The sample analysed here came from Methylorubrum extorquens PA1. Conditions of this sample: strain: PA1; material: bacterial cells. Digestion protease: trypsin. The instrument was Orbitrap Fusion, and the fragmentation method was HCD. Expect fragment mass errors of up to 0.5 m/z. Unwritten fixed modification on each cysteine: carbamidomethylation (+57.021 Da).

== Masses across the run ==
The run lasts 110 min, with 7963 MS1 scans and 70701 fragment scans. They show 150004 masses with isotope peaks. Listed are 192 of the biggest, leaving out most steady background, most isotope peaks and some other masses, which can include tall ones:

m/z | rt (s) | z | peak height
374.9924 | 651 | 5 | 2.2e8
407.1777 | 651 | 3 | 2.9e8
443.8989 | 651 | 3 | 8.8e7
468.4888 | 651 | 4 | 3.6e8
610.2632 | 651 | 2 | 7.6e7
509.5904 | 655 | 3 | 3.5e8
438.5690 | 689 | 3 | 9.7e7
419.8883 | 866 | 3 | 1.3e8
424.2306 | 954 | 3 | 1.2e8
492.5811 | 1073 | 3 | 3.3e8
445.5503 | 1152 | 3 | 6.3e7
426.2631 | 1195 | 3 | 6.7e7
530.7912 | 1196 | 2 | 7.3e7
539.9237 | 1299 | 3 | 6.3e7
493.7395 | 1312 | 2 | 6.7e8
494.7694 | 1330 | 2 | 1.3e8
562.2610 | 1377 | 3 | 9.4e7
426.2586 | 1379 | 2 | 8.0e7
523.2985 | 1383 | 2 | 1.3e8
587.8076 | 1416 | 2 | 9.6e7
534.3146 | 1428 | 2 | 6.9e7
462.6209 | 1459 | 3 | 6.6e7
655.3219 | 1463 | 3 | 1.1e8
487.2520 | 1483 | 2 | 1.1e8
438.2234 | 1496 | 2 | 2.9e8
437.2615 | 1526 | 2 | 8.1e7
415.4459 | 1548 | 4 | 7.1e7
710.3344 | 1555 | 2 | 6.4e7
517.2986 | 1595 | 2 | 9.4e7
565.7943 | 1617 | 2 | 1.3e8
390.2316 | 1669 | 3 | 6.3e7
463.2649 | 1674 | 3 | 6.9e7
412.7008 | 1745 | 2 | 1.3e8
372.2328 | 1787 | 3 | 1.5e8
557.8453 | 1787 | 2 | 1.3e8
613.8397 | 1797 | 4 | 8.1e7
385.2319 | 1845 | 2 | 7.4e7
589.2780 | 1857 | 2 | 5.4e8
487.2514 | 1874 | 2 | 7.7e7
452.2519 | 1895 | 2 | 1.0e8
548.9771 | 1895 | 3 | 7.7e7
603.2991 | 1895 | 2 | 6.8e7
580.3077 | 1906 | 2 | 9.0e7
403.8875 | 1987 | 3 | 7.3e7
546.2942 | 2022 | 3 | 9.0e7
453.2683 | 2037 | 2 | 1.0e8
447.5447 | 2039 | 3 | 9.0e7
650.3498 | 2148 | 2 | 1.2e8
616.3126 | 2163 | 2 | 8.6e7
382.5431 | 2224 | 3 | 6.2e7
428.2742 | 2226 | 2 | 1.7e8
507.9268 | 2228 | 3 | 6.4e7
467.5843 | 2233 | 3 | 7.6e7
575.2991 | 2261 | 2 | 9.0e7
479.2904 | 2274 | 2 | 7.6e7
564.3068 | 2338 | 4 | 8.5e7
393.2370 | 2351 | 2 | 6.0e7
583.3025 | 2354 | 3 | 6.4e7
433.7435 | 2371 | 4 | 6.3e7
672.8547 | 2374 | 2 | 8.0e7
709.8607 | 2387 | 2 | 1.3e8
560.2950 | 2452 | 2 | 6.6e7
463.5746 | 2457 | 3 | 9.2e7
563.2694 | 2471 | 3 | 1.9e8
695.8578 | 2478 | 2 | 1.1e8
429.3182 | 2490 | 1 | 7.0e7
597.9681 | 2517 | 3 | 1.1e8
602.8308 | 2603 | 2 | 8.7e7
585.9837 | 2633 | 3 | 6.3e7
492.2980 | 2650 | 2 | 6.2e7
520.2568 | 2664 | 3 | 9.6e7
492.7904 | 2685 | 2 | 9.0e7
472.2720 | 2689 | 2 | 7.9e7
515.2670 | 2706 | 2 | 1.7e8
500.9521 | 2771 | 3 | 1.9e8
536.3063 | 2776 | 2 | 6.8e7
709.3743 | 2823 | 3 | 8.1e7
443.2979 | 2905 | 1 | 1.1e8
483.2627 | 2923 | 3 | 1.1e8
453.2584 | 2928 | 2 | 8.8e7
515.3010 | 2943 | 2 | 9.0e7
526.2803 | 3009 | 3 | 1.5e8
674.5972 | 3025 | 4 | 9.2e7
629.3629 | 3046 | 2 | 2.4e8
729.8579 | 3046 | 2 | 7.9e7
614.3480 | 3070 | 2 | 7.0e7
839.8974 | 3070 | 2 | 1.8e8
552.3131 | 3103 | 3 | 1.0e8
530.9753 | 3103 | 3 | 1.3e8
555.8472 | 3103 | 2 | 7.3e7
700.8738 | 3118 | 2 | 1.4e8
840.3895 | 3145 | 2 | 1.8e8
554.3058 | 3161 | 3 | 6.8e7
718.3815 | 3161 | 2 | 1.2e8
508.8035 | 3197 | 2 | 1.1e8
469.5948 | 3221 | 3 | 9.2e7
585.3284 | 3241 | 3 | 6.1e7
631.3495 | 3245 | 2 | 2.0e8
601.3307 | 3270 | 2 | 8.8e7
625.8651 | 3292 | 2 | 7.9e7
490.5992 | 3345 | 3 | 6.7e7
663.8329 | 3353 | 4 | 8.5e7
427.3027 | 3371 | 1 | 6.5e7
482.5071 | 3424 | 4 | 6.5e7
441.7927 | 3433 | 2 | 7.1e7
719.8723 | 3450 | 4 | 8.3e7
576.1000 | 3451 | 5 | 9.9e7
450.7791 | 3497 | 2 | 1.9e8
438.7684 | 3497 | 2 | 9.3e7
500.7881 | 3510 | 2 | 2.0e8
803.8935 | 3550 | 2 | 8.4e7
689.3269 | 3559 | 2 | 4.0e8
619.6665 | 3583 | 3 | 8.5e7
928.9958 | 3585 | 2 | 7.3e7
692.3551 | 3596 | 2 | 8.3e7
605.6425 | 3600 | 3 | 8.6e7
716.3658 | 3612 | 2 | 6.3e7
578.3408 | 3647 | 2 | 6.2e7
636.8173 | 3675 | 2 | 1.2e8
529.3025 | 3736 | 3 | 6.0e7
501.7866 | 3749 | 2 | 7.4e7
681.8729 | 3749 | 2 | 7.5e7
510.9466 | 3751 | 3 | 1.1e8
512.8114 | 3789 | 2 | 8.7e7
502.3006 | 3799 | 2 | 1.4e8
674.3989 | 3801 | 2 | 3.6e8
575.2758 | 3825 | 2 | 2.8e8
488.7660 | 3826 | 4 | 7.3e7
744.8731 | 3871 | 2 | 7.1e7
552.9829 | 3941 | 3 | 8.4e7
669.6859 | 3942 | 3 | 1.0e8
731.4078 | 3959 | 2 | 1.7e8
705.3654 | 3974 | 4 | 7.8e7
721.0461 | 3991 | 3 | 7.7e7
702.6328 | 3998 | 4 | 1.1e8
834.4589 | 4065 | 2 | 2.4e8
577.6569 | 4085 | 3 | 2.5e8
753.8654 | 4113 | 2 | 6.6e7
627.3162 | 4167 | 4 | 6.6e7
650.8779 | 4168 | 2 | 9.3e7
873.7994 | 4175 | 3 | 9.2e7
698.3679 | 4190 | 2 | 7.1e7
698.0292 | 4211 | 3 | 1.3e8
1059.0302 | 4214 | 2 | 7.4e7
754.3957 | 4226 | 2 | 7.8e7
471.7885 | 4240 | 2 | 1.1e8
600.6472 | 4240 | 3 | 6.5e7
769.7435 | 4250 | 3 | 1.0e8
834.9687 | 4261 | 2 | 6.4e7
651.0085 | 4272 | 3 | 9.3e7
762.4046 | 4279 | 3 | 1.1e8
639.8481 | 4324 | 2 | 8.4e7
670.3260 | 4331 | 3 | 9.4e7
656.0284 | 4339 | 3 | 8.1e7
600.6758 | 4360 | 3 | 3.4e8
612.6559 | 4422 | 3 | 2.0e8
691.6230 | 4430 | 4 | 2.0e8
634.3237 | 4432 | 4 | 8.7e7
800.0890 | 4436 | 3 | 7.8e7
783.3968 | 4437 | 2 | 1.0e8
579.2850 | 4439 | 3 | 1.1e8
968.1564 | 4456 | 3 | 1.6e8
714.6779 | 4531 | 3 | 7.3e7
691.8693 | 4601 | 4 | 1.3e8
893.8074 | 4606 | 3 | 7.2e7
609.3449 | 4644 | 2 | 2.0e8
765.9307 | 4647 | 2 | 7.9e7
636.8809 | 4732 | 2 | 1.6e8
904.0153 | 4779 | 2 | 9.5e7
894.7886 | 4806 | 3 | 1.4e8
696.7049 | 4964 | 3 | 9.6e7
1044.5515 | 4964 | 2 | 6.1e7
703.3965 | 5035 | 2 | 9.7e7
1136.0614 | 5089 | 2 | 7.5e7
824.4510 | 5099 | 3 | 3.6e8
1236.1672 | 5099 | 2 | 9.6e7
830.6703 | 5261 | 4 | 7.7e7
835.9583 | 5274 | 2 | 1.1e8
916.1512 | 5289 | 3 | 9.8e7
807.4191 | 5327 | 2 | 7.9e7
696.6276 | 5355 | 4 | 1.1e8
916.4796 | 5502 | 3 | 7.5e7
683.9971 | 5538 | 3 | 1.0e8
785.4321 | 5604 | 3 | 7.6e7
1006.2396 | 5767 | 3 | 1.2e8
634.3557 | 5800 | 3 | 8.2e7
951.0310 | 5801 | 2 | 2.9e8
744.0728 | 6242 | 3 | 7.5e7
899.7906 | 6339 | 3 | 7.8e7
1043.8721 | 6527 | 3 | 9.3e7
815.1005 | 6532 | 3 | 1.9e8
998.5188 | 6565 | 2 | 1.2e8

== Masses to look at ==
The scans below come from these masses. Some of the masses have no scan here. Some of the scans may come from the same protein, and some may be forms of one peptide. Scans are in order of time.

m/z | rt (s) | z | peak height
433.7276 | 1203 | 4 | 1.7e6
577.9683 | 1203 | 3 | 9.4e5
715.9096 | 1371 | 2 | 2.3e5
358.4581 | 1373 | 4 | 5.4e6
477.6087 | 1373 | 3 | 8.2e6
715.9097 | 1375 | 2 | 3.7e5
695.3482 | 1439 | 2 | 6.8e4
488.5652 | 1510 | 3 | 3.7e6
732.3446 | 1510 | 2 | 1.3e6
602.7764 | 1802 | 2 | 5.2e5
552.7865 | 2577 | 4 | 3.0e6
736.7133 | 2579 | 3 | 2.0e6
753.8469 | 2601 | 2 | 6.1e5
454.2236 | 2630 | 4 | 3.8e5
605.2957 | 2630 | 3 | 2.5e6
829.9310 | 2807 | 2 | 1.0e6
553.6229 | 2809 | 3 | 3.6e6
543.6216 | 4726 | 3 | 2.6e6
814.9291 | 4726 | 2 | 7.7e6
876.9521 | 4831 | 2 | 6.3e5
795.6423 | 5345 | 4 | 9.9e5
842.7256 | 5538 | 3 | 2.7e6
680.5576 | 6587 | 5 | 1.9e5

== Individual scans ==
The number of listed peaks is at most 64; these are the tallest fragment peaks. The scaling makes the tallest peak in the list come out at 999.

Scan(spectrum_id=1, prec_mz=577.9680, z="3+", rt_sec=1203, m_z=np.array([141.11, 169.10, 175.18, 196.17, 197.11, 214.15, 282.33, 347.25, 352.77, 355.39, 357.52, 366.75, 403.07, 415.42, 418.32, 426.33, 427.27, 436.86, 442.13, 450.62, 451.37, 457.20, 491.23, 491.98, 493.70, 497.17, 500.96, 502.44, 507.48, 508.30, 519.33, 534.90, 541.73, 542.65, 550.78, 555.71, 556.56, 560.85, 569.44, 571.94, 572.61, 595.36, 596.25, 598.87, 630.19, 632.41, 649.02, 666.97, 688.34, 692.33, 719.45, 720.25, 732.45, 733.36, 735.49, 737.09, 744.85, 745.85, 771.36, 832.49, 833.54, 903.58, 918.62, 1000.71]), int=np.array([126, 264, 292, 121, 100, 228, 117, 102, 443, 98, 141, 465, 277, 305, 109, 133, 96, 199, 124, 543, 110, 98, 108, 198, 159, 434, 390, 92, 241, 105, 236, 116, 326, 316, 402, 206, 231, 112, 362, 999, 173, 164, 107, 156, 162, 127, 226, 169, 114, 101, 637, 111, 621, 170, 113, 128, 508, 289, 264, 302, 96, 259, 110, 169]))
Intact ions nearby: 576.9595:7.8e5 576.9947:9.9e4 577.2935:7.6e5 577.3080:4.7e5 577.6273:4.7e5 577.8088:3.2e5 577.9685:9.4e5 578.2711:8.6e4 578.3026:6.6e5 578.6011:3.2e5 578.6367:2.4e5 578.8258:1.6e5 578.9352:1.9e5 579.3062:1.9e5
Peaks accounted for: y1 = 175.18; y3 = 347.25; y4 = 418.32; y5 = 519.33; y6 = 632.41; y7 = 719.45; y8 = 832.49; y9 = 903.58; y10 = 1000.71; y10^2+ = 500.96; y11^2+ = 569.44; b5 = 595.36; b6 = 732.45; b6^2+ = 366.75; b7^2+ = 415.42; b8^2+ = 450.62; b9^2+ = 507.48; b10^2+ = 550.78; b12-H2O^2+ = 649.02; parent-H2O^3+ = 571.94; b6 iso1 = 733.36; y8 iso1 = 833.54
Ranking:
- VSRHDHPAISLTAGDR (0.99)
Source protein: Putative hydrolase, metallo-beta-lactamase superfamily (KEC54_06100, A0A1P8QJK5, Methylorubrum extorquens)

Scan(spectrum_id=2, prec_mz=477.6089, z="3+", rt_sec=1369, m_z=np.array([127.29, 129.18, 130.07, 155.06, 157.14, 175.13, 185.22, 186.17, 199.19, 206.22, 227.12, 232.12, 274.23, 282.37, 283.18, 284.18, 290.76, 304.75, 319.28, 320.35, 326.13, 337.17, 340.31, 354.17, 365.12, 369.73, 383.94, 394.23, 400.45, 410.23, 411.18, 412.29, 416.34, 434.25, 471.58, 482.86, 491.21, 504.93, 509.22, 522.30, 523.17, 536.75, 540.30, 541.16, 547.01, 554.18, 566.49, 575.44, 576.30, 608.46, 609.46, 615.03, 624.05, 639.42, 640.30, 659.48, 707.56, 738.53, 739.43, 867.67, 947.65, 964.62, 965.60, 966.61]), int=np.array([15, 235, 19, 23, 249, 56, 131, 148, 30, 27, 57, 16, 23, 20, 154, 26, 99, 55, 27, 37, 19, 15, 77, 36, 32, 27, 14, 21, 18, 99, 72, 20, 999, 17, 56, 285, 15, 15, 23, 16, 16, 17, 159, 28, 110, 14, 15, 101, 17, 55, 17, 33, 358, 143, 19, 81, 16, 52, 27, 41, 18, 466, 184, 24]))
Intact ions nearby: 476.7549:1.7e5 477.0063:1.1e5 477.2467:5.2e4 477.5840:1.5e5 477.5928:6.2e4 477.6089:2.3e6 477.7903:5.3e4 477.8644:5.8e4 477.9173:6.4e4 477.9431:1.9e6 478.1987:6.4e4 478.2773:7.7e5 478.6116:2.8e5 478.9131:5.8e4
Peaks accounted for: y1 = 175.13; y2 = 274.23; y3^2+ = 206.22; y4 = 540.30; y5 = 639.42; y5^2+ = 320.35; y6 = 738.53; y6^2+ = 369.73; y7 = 867.67; y8 = 964.62; y8^2+ = 482.86; y9^2+ = 547.01; y10^2+ = 575.44; y11^2+ = 624.05; y11^3+ = 416.34; y12^2+ = 659.48; b2 = 185.22; b3 = 282.37; b6^2+ = 283.18; y3-NH3 = 394.23; y11-H2O^2+ = 615.03; y1-H2O or a2 = 157.14; y4 iso1 = 541.16; y5 iso1 = 640.30; y6 iso1 = 739.43; y8 iso1 = 965.60
Ranking:
- LAPGKPEVVEHVR (0.99)
Source protein: Putative hydrolase, metallo-beta-lactamase superfamily (KEC54_06100, A0A1P8QJK5, Methylorubrum extorquens)

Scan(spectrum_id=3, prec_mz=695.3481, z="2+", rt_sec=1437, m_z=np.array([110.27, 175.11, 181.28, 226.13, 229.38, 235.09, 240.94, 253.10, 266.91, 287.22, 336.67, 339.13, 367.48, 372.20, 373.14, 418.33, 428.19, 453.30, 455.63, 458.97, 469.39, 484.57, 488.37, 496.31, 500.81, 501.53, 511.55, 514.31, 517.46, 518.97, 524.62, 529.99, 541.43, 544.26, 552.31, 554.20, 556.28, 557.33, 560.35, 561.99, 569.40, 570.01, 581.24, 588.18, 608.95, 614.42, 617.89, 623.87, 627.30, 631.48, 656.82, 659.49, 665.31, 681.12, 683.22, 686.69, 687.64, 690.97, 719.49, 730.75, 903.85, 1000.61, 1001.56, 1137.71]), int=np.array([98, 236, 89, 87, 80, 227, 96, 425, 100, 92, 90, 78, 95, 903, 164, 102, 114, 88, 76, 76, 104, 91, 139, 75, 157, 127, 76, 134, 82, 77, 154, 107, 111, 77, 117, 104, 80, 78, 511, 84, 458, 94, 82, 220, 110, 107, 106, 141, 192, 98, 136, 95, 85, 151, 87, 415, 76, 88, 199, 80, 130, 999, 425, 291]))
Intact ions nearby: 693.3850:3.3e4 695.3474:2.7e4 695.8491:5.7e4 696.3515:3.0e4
Compared with scan 1, the neutral mass is about 342.20 Da lighter. The peaks in common include scan 1's y1, y4, y7, y10, y10^2+ and y11^2+. Moved by the same mass: scan 1's b5 to 253.10 (b2 here).
Peaks accounted for: y1 = 175.11; y4 = 418.33; y7 = 719.49; y10 = 1000.61; y10^2+ = 500.81; y11 = 1137.71; y11^2+ = 569.40; b2 = 253.10; y6-H2O = 614.42; y11-H2O^2+ = 560.35; b2-H2O = 235.09; b3-H2O = 372.20; b4-H2O = 469.39; parent-H2O^2+ = 686.69; b3-H2O iso1 = 373.14; y10 iso1 = 1001.56
Ranking:
- HDHPAISLTAGDR (0.99)
Source protein: Putative hydrolase, metallo-beta-lactamase superfamily (KEC54_06100, A0A1P8QJK5, Methylorubrum extorquens)

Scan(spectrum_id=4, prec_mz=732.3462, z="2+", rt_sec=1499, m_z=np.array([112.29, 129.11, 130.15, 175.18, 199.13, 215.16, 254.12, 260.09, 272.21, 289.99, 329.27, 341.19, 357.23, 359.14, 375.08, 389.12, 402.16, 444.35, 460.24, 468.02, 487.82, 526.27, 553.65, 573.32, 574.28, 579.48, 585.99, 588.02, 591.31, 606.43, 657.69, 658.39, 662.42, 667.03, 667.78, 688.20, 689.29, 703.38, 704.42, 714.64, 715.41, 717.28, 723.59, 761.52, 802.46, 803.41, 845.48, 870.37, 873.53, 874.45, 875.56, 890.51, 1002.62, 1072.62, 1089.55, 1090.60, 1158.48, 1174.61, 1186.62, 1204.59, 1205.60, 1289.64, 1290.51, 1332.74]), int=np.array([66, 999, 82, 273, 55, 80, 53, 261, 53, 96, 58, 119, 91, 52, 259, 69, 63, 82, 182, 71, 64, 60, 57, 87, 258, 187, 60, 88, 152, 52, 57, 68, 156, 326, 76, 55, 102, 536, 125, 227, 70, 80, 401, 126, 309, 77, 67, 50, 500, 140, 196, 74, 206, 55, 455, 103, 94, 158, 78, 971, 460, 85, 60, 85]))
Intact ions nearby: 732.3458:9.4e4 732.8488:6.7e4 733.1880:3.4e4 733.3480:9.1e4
Peaks accounted for: y1 = 175.18; y3 = 389.12; y4 = 460.24; y6 = 703.38; y7 = 802.46; y8 = 873.53; y9 = 1002.62; y10 = 1089.55; y11 = 1204.59; y12 = 1332.74; y12^2+ = 667.03; b2 = 260.09; b3 = 375.08; b5 = 591.31; b6 = 662.42; b7 = 761.52; b8 = 890.51; b11 = 1174.61; b11^2+ = 588.02; b12 = 1289.64; y2-H2O = 272.21; y10-NH3 = 1072.62; y11-H2O = 1186.62; b3-H2O = 357.23; b4-H2O = 444.35; b5-H2O = 573.32; b5-NH3 or y5 = 574.28; parent-H2O^2+ = 723.59; y6 iso1 = 704.42; y7 iso1 = 803.41; y8 iso1 = 874.45; y10 iso1 = 1090.60; y11 iso1 = 1205.60; b12 iso1 = 1290.51
Ranking:
- MKDSEAVENAVDR (0.99)
Source protein: Putative hydrolase, metallo-beta-lactamase superfamily (KEC54_06100, A0A1P8QJK5, Methylorubrum extorquens)

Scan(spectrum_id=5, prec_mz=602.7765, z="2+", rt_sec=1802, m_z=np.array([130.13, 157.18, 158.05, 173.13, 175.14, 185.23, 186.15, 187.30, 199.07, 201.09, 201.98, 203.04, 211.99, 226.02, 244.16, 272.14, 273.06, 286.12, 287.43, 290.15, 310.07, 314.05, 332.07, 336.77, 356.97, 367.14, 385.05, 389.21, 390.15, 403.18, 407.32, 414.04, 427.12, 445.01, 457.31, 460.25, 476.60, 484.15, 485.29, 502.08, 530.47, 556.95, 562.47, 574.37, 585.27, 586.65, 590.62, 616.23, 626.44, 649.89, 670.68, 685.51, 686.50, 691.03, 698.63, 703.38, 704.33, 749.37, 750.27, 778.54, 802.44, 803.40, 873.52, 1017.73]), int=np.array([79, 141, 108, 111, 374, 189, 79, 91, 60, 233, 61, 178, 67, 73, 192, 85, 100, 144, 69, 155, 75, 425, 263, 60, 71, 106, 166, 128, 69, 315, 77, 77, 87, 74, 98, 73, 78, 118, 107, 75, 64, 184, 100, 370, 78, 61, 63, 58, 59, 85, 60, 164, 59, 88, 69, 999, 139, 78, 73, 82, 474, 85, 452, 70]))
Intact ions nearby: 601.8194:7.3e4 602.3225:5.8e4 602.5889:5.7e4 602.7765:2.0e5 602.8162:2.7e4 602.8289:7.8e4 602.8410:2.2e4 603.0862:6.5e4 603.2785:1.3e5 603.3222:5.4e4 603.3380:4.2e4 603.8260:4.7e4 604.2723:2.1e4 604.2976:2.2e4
Against scan 4, this peptide measures about 259.14 Da lighter. The peaks in common include scan 4's y3, y4, y6, y7 and y8. Shifted by that mass: that scan's b5 to 332.07 (b3 here), b6 to 403.18 (b4 here).
Peaks accounted for: y2 = 290.15; y3 = 389.21; y4 = 460.25; y5 = 574.37; y6 = 703.38; y7 = 802.44; y8 = 873.52; b2 = 203.04; b3 = 332.07; b4 = 403.18; y1-H2O = 157.18; y2-H2O = 272.14; y2-NH3 = 273.06; b3-H2O = 314.05; b5-H2O = 484.15; y1 or a2 = 175.14; y6 iso1 = 704.33; y7 iso1 = 803.40
Ranking:
- DSEAVENAVDR (0.99)
Source protein: Putative hydrolase, metallo-beta-lactamase superfamily (KEC54_06100, A0A1P8QJK5, Methylorubrum extorquens)

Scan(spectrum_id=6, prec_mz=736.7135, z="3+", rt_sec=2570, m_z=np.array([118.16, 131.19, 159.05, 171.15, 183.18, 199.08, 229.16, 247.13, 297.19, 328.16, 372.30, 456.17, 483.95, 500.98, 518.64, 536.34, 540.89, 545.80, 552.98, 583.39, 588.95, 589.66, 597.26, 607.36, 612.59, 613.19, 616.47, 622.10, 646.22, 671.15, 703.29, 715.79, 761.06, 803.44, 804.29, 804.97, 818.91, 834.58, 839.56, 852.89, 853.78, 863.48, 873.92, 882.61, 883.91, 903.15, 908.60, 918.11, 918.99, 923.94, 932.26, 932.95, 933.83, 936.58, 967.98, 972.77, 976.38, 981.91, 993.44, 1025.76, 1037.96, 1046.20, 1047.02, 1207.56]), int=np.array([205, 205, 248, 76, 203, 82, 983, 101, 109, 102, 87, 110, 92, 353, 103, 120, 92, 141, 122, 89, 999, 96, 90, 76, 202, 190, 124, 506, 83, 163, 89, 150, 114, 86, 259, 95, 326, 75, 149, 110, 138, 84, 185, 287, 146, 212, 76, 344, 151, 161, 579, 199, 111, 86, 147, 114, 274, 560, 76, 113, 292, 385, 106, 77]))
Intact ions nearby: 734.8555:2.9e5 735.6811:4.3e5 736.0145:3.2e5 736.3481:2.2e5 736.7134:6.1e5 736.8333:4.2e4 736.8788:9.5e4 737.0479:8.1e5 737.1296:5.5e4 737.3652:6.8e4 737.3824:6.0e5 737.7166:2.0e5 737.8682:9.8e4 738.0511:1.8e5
Peaks accounted for: y1 = 118.16; y2 = 247.13; y16^3+ = 613.19; y17^2+ = 976.38; y18^2+ = 1025.76; b4 = 372.30; b5 = 500.98; b10^2+ = 536.34; b16^2+ = 882.61; b16^3+ = 588.95; b17^2+ = 932.26; b17^3+ = 622.10; b18^2+ = 981.91; b19^2+ = 1046.20; y2-H2O = 229.16; y3-H2O = 328.16; a2 = 131.19
Ranking:
- SAVNEAWGKKPACHVQVVEV (0.99)
Source protein: Putative hydrolase, metallo-beta-lactamase superfamily (KEC54_06100, A0A1P8QJK5, Methylorubrum extorquens)

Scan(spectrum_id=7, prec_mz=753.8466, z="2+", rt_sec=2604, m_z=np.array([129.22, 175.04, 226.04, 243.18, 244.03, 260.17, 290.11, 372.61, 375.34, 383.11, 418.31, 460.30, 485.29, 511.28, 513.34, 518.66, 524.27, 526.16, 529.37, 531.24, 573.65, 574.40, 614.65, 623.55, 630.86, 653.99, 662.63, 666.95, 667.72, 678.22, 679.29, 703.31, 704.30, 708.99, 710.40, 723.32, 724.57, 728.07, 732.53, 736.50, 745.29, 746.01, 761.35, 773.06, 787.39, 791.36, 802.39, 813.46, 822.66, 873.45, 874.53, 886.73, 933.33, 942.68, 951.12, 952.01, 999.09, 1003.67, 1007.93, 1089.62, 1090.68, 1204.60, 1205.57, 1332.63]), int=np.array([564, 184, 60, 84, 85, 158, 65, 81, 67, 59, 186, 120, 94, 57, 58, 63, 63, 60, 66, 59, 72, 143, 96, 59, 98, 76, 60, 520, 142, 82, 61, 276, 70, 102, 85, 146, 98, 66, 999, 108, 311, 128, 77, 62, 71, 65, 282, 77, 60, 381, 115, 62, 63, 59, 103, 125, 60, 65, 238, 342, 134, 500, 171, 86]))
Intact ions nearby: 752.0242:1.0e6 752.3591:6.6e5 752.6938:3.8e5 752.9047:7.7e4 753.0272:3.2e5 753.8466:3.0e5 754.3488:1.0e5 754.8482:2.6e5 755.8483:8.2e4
Against scan 4, the neutral mass is about 43.00 Da heavier. The peaks in common include that scan's y4, y6, y7, y8, y10 and y11. Shifted by that mass: scan 4's b3 to 418.31, b8 to 933.33.
Peaks accounted for: y2 = 290.11; y4 = 460.30; y5 = 574.40; y6 = 703.31; y7 = 802.39; y8 = 873.45; y10 = 1089.62; y11 = 1204.60; b3 = 418.31; b8 = 933.33; b9^2+ = 524.27; b7-NH3 = 787.39; b1 or y1 = 175.04; y12^2+ or b12^2+ = 666.95; y12 or b12 = 1332.63; parent-H2O^2+ = 745.29; y6 iso1 = 704.30; y8 iso1 = 874.53; y10 iso1 = 1090.68; y11 iso1 = 1205.57
Ranking:
- [Carbamyl]-MKDSEAVENAVDR (0.85)
Source protein: Putative hydrolase, metallo-beta-lactamase superfamily (KEC54_06100, A0A1P8QJK5, Methylorubrum extorquens)

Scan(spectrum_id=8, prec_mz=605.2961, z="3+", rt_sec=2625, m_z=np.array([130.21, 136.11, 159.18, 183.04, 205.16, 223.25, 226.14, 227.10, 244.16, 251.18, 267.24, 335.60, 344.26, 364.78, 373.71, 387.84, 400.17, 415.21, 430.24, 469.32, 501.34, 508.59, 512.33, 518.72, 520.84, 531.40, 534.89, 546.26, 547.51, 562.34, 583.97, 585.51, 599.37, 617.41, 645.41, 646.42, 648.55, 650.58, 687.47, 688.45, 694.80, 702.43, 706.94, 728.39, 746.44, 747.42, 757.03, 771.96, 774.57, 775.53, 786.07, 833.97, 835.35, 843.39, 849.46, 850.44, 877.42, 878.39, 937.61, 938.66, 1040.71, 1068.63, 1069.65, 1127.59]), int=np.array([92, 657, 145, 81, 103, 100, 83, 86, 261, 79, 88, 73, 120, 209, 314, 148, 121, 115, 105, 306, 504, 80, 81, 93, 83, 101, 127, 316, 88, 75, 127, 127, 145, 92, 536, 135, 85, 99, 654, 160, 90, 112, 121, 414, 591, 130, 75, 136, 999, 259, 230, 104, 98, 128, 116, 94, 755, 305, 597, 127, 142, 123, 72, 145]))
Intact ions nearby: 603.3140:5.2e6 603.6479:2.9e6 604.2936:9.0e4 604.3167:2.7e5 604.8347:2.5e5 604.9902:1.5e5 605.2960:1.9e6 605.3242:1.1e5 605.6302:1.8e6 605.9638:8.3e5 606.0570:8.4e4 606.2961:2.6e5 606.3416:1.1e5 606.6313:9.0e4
Peaks accounted for: y2 = 244.16; y3 = 400.17; y4 = 501.34; y4^2+ = 251.18; y5 = 687.47; y5^2+ = 344.26; y6 = 774.57; y6^2+ = 387.84; y7 = 937.61; y7^2+ = 469.32; y8 = 1068.63; y8^2+ = 534.89; y9^2+ = 585.51; b3 = 415.21; b4 = 546.26; b5 = 645.41; b6 = 746.44; b6^2+ = 373.71; b7 = 877.42; b8 = 1040.71; b8^2+ = 520.84; b9 = 1127.59; b12^2+ = 786.07; y1-NH3 = 130.21; y2-H2O = 226.14; b6-H2O = 728.39; b7-H2O^2+ = 430.24; b10-H2O^2+ = 648.55; a5 = 617.41; imm(Y) = 136.11; imm(W) = 159.18; b5 iso1 = 646.42; y5 iso1 = 688.45; b6 iso1 = 747.42; y6 iso1 = 775.53; b7 iso1 = 878.39; y7 iso1 = 938.66; y8 iso1 = 1069.65
Ranking:
- REEMVTMYSWTRPK (0.99)
Source protein: Putative hydrolase, metallo-beta-lactamase superfamily (KEC54_06100, A0A1P8QJK5, Methylorubrum extorquens)

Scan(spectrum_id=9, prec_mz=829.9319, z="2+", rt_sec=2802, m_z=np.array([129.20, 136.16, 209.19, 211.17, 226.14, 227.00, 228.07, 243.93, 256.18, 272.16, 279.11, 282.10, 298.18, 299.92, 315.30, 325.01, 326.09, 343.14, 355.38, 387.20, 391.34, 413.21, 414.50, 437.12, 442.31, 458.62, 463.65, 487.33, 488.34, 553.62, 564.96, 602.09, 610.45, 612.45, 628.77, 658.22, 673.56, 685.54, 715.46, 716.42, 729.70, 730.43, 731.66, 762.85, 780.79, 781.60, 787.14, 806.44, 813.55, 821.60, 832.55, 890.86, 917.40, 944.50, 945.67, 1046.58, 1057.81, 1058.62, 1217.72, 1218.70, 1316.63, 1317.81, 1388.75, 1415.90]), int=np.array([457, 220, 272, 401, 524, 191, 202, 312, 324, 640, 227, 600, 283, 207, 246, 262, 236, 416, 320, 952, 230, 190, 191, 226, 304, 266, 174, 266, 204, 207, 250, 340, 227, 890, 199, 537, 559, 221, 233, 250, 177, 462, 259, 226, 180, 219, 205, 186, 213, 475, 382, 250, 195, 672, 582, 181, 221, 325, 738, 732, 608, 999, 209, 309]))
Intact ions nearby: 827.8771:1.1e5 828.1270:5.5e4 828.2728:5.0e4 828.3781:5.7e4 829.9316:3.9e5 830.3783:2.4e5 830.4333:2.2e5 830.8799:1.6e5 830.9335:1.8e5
Peaks accounted for: y2 = 272.16; y6 = 673.56; y7 = 730.43; y9 = 944.50; y10 = 1057.81; y11 = 1217.72; y12 = 1316.63; y13 = 1415.90; b2 = 243.93; b3 = 343.14; b4 = 442.31; b5 = 602.09; b6 = 715.46; b2-H2O = 226.14; b3-H2O = 325.01; a3 = 315.30
Ranking:
- DKVVCLLTGSQGEPR (0.99)
Source protein: Putative hydrolase, metallo-beta-lactamase superfamily (KEC54_06100, A0A1P8QJK5, Methylorubrum extorquens)

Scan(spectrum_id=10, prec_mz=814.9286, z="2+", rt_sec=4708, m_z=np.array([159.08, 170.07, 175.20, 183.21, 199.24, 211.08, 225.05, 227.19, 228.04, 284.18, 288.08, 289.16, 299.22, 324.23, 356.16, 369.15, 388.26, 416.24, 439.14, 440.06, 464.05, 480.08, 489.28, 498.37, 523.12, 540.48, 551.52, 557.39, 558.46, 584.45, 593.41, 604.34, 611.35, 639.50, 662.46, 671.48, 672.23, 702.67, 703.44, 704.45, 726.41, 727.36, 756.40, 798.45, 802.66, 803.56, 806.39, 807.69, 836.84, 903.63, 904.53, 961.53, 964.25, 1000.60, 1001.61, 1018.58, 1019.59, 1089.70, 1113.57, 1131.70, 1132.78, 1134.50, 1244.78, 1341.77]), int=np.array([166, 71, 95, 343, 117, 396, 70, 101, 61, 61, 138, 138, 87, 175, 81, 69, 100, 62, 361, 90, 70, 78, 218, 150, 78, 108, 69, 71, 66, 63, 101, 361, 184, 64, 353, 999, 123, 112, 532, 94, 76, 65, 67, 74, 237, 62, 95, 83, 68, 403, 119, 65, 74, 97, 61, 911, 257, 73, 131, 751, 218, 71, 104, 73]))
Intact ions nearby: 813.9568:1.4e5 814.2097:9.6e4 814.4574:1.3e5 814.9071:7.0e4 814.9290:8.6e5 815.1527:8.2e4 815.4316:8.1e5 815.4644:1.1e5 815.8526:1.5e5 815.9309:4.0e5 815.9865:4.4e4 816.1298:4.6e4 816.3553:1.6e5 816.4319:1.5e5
Peaks accounted for: y1 = 175.20; y2 = 289.16; y3 = 388.26; y4 = 489.28; y5 = 604.34; y6 = 703.44; y7 = 802.66; y8 = 903.63; y9 = 1018.58; y10 = 1131.70; y11 = 1244.78; y12 = 1341.77; y12^2+ = 671.48; b2 = 159.08; b3 = 288.08; b5 = 498.37; b6 = 611.35; b7 = 726.41; y9-H2O = 1000.60; y10-H2O = 1113.57; y10-H2O^2+ = 557.39; y12-H2O^2+ = 662.46; b6-H2O = 593.41; y6 iso1 = 704.45; y7 iso1 = 803.56; y8 iso1 = 904.53; y9 iso1 = 1019.59; y10 iso1 = 1132.78
Ranking:
- TGEPLLDTVVDTVNR (0.99)
Source protein: Putative hydrolase, metallo-beta-lactamase superfamily (KEC54_06100, A0A1P8QJK5, Methylorubrum extorquens)

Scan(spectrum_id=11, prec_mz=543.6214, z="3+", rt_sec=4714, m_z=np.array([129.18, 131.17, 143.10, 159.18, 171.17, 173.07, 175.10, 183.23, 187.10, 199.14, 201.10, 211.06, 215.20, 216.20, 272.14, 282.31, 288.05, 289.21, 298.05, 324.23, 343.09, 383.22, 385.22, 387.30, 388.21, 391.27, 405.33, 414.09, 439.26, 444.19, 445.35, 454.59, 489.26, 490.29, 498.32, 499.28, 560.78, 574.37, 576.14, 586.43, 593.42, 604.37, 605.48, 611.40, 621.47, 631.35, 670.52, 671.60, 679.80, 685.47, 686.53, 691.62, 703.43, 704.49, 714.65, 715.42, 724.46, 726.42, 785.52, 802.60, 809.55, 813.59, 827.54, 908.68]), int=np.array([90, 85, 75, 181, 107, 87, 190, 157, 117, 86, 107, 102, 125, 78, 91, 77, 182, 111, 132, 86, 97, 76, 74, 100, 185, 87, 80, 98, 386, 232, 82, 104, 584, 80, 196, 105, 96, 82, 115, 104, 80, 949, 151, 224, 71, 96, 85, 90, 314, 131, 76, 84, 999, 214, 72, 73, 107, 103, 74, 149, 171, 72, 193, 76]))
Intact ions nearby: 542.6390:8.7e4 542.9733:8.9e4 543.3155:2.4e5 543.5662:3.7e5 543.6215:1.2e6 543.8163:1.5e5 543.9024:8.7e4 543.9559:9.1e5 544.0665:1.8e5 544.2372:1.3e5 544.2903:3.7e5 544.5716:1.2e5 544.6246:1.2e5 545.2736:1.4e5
The same neutral mass as scan 10, in a different charge state and at about the same time. The peaks in common include that scan's b7, y1, y3, y4, y5, y6, y7 and y12^2+.
Peaks accounted for: y1 = 175.10; y3 = 388.21; y4 = 489.26; y5 = 604.37; y6 = 703.43; y7 = 802.60; y12^2+ = 671.60; b2 = 159.18; b3 = 288.05; b4 = 385.22; b5 = 498.32; b6 = 611.40; b7 = 726.42; b8 = 827.54; b12^2+ = 621.47; y2-NH3 = 272.14; y5-H2O = 586.43; y6-H2O = 685.47; y7-NH3 = 785.52; b6-H2O = 593.42; a2 = 131.17; y4 iso1 = 490.29; y5 iso1 = 605.48; y6-H2O iso1 = 686.53; y6 iso1 = 704.49
Ranking:
- TGEPLLDTVVDTVNR (0.99)
Source protein: Putative hydrolase, metallo-beta-lactamase superfamily (KEC54_06100, A0A1P8QJK5, Methylorubrum extorquens)

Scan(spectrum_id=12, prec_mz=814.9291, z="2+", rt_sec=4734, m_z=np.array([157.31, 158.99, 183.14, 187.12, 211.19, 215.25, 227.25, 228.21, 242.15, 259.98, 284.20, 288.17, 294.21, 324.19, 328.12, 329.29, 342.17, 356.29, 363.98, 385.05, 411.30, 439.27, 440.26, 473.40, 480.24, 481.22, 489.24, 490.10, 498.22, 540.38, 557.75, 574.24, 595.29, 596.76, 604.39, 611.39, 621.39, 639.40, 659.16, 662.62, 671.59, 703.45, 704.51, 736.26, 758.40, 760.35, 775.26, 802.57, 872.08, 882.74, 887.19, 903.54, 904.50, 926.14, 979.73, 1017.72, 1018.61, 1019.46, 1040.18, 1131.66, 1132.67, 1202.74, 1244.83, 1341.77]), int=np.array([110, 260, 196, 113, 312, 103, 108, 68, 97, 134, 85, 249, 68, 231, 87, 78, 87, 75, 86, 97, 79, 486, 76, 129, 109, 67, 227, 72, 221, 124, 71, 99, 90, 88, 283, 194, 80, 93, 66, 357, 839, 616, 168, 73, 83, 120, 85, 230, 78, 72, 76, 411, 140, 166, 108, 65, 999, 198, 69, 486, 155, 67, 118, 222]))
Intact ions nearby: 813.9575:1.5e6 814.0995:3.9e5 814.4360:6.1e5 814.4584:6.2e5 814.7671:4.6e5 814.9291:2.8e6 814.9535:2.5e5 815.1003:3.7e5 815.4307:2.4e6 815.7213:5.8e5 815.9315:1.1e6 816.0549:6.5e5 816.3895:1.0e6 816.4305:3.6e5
Same precursor as scan 10 and at about the same time. Recurring here: that scan's y6, y7, y8, y9, y10, y11, y12 and y12^2+.
Peaks accounted for: y4 = 489.24; y5 = 604.39; y6 = 703.45; y7 = 802.57; y8 = 903.54; y9 = 1018.61; y10 = 1131.66; y11 = 1244.83; y12 = 1341.77; y12^2+ = 671.59; b2 = 158.99; b3 = 288.17; b5 = 498.22; b6 = 611.39; y12-H2O^2+ = 662.62; b5-H2O = 480.24; y4 iso1 = 490.10; y6 iso1 = 704.51; y8 iso1 = 904.50; y9 iso1 = 1019.46; y10 iso1 = 1132.67
Ranking:
- TGEPLLDTVVDTVNR (0.99)
Source protein: Putative hydrolase, metallo-beta-lactamase superfamily (KEC54_06100, A0A1P8QJK5, Methylorubrum extorquens)

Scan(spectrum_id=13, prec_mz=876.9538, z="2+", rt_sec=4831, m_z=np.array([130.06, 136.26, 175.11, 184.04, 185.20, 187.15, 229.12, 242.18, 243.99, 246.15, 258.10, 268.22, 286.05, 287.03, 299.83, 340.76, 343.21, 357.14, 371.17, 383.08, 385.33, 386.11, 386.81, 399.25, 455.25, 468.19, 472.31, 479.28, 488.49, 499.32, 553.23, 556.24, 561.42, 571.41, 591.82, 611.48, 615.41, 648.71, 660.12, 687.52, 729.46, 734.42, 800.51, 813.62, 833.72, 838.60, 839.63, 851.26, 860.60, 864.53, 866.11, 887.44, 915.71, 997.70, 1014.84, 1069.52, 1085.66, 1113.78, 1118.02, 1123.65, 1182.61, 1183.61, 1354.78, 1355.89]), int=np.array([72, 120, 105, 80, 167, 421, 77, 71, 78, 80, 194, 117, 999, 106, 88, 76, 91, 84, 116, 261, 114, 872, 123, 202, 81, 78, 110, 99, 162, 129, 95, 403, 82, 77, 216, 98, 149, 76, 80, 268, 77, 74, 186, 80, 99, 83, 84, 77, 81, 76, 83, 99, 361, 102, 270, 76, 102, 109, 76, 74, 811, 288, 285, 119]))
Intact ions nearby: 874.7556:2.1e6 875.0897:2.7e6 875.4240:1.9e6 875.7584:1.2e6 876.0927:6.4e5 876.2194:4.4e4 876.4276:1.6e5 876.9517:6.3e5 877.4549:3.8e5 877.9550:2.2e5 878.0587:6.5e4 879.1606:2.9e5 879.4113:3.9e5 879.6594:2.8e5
Peaks accounted for: y1 = 175.11; y3 = 386.11; y4 = 499.32; y5 = 556.24; y6 = 687.52; y7 = 800.51; y8 = 915.71; y10 = 1085.66; y11 = 1182.61; y11^2+ = 591.82; y13 = 1354.78; y14^2+ = 734.42; b2 = 187.15; b3 = 286.05; b4 = 399.25; b6 = 571.41; b9 = 838.60; y16-H2O^2+ = 839.63; b3-H2O = 268.22; b6-H2O = 553.23; a3 = 258.10; a4 = 371.17; y11 iso1 = 1183.61; y13 iso1 = 1355.89
Ranking:
- GEVIGDPAVDIMGLPNR (0.99)
Source protein: Putative hydrolase, metallo-beta-lactamase superfamily (KEC54_06100, A0A1P8QJK5, Methylorubrum extorquens)

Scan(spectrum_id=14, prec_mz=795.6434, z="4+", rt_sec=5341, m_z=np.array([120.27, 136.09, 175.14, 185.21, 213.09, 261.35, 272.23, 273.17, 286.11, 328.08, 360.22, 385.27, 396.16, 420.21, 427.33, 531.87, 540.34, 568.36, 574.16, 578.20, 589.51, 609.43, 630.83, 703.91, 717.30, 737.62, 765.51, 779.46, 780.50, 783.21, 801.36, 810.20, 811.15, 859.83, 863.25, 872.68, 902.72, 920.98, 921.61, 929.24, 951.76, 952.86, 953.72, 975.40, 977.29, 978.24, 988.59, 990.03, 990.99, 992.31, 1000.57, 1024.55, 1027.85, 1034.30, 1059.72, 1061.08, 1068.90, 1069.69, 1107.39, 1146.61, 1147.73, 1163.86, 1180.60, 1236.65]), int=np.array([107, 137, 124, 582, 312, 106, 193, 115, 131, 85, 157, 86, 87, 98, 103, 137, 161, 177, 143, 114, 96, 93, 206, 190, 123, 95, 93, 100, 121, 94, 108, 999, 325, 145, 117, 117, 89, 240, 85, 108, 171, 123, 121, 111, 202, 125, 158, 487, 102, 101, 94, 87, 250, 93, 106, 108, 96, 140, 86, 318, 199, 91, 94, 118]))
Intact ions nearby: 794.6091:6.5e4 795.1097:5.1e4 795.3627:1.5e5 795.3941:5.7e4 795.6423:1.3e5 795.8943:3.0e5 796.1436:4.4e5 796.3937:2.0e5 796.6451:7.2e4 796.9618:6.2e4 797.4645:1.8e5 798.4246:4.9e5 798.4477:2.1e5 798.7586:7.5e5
Peaks accounted for: y1 = 175.14; y2 = 272.23; y3 = 385.27; y5 = 609.43; y8 = 988.59; y9 = 1059.72; y10 = 1146.61; y12^2+ = 703.91; y14^2+ = 810.20; y15^3+ = 578.20; y26^3+ = 990.03; y27^3+ = 1027.85; b2 = 213.09; b4 = 427.33; b9 = 1000.57; b19^2+ = 1061.08; b7-H2O = 765.51; a2 = 185.21; b3 or b6^2+ = 328.08; imm(F) = 120.27; imm(Y) = 136.09; y10 iso1 = 1147.73
Ranking:
- VIDVARECGYLDGLPDFLSAESYSHIPR (0.99)
Source protein: Putative hydrolase, metallo-beta-lactamase superfamily (KEC54_06100, A0A1P8QJK5, Methylorubrum extorquens)

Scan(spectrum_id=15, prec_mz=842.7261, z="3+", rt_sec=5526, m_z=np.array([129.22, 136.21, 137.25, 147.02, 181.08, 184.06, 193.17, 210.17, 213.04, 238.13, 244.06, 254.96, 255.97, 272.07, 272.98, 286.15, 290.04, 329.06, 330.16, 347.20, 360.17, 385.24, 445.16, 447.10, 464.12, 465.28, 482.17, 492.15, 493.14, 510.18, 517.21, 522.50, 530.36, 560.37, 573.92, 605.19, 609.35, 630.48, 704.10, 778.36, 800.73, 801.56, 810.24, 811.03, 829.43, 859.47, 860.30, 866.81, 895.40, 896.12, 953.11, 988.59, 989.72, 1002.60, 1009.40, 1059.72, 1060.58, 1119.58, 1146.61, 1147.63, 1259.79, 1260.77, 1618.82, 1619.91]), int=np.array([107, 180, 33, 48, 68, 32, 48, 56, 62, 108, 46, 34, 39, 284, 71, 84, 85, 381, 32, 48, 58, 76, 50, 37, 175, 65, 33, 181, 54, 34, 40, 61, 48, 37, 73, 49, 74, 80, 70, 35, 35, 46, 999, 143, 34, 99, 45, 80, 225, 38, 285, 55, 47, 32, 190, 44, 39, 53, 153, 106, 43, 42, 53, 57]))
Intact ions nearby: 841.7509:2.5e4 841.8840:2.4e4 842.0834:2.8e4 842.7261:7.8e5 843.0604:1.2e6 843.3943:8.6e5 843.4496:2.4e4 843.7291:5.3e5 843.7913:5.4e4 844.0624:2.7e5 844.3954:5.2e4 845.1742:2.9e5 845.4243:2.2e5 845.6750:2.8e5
Against scan 14, the neutral mass is about 653.39 Da lighter. The peaks in common include scan 14's y3, y5, y8, y10, y12^2+ and y14^2+. Moved by the same mass: that scan's b9 to 347.20 (b3 here).
Peaks accounted for: y3 = 385.24; y3^2+ = 193.17; y5 = 609.35; y7 = 859.47; y8 = 988.59; y9^2+ = 530.36; y10 = 1146.61; y10^2+ = 573.92; y11^2+ = 630.48; y12^2+ = 704.10; y14 = 1618.82; y14^2+ = 810.24; y16^2+ = 895.40; y18^2+ = 1009.40; b2 = 290.04; b3 = 347.20; b4 = 510.18; b3-H2O = 329.06; b4-H2O = 492.15; b5-H2O = 605.19; a4 = 482.17; y2 or b2-H2O = 272.07; imm(Y) = 136.21; b4-H2O iso1 = 493.14; y7 iso1 = 860.30; y10 iso1 = 1147.63; y14 iso1 = 1619.91
Ranking:
- ECGYLDGLPDFLSAESYSHIPR (0.99)
Source protein: Putative hydrolase, metallo-beta-lactamase superfamily (KEC54_06100, A0A1P8QJK5, Methylorubrum extorquens)

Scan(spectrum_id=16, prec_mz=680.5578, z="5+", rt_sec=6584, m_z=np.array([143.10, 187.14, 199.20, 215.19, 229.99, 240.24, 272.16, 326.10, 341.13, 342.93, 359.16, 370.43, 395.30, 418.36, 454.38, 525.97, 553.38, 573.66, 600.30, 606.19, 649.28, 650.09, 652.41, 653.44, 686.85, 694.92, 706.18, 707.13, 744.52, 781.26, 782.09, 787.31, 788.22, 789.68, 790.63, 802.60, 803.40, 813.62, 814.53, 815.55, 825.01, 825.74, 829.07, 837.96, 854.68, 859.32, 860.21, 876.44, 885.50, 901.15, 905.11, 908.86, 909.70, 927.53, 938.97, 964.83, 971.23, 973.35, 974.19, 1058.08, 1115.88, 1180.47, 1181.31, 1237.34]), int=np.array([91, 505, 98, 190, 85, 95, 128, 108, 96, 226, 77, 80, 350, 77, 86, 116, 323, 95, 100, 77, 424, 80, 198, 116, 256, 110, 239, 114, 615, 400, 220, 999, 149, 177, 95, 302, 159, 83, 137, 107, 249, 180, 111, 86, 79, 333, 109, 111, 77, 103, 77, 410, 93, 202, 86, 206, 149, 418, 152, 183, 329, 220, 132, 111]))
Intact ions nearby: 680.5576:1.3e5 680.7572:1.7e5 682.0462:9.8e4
Peaks accounted for: y5 = 553.38; y6 = 652.41; y7^2+ = 395.30; y14^2+ = 802.60; y15^2+ = 859.32; y16^2+ = 908.86; y16^3+ = 606.19; y17^2+ = 973.35; y17^3+ = 649.28; y18^3+ = 686.85; y19^2+ = 1058.08; y20^2+ = 1115.88; y20^3+ = 744.52; y21^2+ = 1180.47; y21^3+ = 787.31; y22^3+ = 825.01; y24^3+ = 901.15; y25^3+ = 938.97; b2 = 215.19; b4 = 359.16; b8 = 814.53; b9 = 927.53; b4-H2O = 341.13; b5-H2O = 454.38; a2 = 187.14; b3 or y2 = 272.16
Ranking:
- DVGSIINDLIEDGIEVITDRTELVHVSGHPR (0.99)
Source protein: Putative hydrolase, metallo-beta-lactamase superfamily (KEC54_06100, A0A1P8QJK5, Methylorubrum extorquens)

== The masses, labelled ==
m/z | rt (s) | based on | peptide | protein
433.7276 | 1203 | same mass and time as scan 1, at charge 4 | VSRHDHPAISLTAGDR | Putative hydrolase, metallo-beta-lactamase superfamily (A0A1P8QJK5)
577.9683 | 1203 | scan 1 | VSRHDHPAISLTAGDR | Putative hydrolase, metallo-beta-lactamase superfamily (A0A1P8QJK5)
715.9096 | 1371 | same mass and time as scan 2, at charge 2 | LAPGKPEVVEHVR | Putative hydrolase, metallo-beta-lactamase superfamily (A0A1P8QJK5)
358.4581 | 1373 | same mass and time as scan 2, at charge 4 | LAPGKPEVVEHVR | Putative hydrolase, metallo-beta-lactamase superfamily (A0A1P8QJK5)
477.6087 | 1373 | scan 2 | LAPGKPEVVEHVR | Putative hydrolase, metallo-beta-lactamase superfamily (A0A1P8QJK5)
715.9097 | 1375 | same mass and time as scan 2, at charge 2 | LAPGKPEVVEHVR | Putative hydrolase, metallo-beta-lactamase superfamily (A0A1P8QJK5)
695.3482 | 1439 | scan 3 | HDHPAISLTAGDR | Putative hydrolase, metallo-beta-lactamase superfamily (A0A1P8QJK5)
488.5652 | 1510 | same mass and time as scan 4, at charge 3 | MKDSEAVENAVDR | Putative hydrolase, metallo-beta-lactamase superfamily (A0A1P8QJK5)
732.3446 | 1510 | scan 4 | MKDSEAVENAVDR | Putative hydrolase, metallo-beta-lactamase superfamily (A0A1P8QJK5)
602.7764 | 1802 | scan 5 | DSEAVENAVDR | Putative hydrolase, metallo-beta-lactamase superfamily (A0A1P8QJK5)
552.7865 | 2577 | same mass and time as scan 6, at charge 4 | SAVNEAWGKKPACHVQVVEV | Putative hydrolase, metallo-beta-lactamase superfamily (A0A1P8QJK5)
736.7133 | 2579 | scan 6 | SAVNEAWGKKPACHVQVVEV | Putative hydrolase, metallo-beta-lactamase superfamily (A0A1P8QJK5)
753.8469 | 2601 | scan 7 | [Carbamyl]-MKDSEAVENAVDR | Putative hydrolase, metallo-beta-lactamase superfamily (A0A1P8QJK5)
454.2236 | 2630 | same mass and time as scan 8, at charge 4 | REEMVTMYSWTRPK | Putative hydrolase, metallo-beta-lactamase superfamily (A0A1P8QJK5)
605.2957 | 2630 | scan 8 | REEMVTMYSWTRPK | Putative hydrolase, metallo-beta-lactamase superfamily (A0A1P8QJK5)
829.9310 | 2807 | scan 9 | DKVVCLLTGSQGEPR | Putative hydrolase, metallo-beta-lactamase superfamily (A0A1P8QJK5)
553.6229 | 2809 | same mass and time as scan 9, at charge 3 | DKVVCLLTGSQGEPR | Putative hydrolase, metallo-beta-lactamase superfamily (A0A1P8QJK5)
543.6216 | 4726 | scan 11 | TGEPLLDTVVDTVNR | Putative hydrolase, metallo-beta-lactamase superfamily (A0A1P8QJK5)
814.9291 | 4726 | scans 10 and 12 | TGEPLLDTVVDTVNR | Putative hydrolase, metallo-beta-lactamase superfamily (A0A1P8QJK5)
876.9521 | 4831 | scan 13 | GEVIGDPAVDIMGLPNR | Putative hydrolase, metallo-beta-lactamase superfamily (A0A1P8QJK5)
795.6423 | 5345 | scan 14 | VIDVARECGYLDGLPDFLSAESYSHIPR | Putative hydrolase, metallo-beta-lactamase superfamily (A0A1P8QJK5)
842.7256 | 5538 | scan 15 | ECGYLDGLPDFLSAESYSHIPR | Putative hydrolase, metallo-beta-lactamase superfamily (A0A1P8QJK5)
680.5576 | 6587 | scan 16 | DVGSIINDLIEDGIEVITDRTELVHVSGHPR | Putative hydrolase, metallo-beta-lactamase superfamily (A0A1P8QJK5)

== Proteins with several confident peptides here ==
- Scans 1, 2, 3, 4, 5, 6, 7, 8, 9, 10, 11, 12, 13, 14, 15 and 16: 13 peptides of Putative hydrolase, metallo-beta-lactamase superfamily (KEC54_06100, A0A1P8QJK5, Methylorubrum extorquens). These scans cover residues 267-309, 315-330, 344-388, 426-438, 479-495, 498-512, 522-534 and 538-557 of its 557 residues.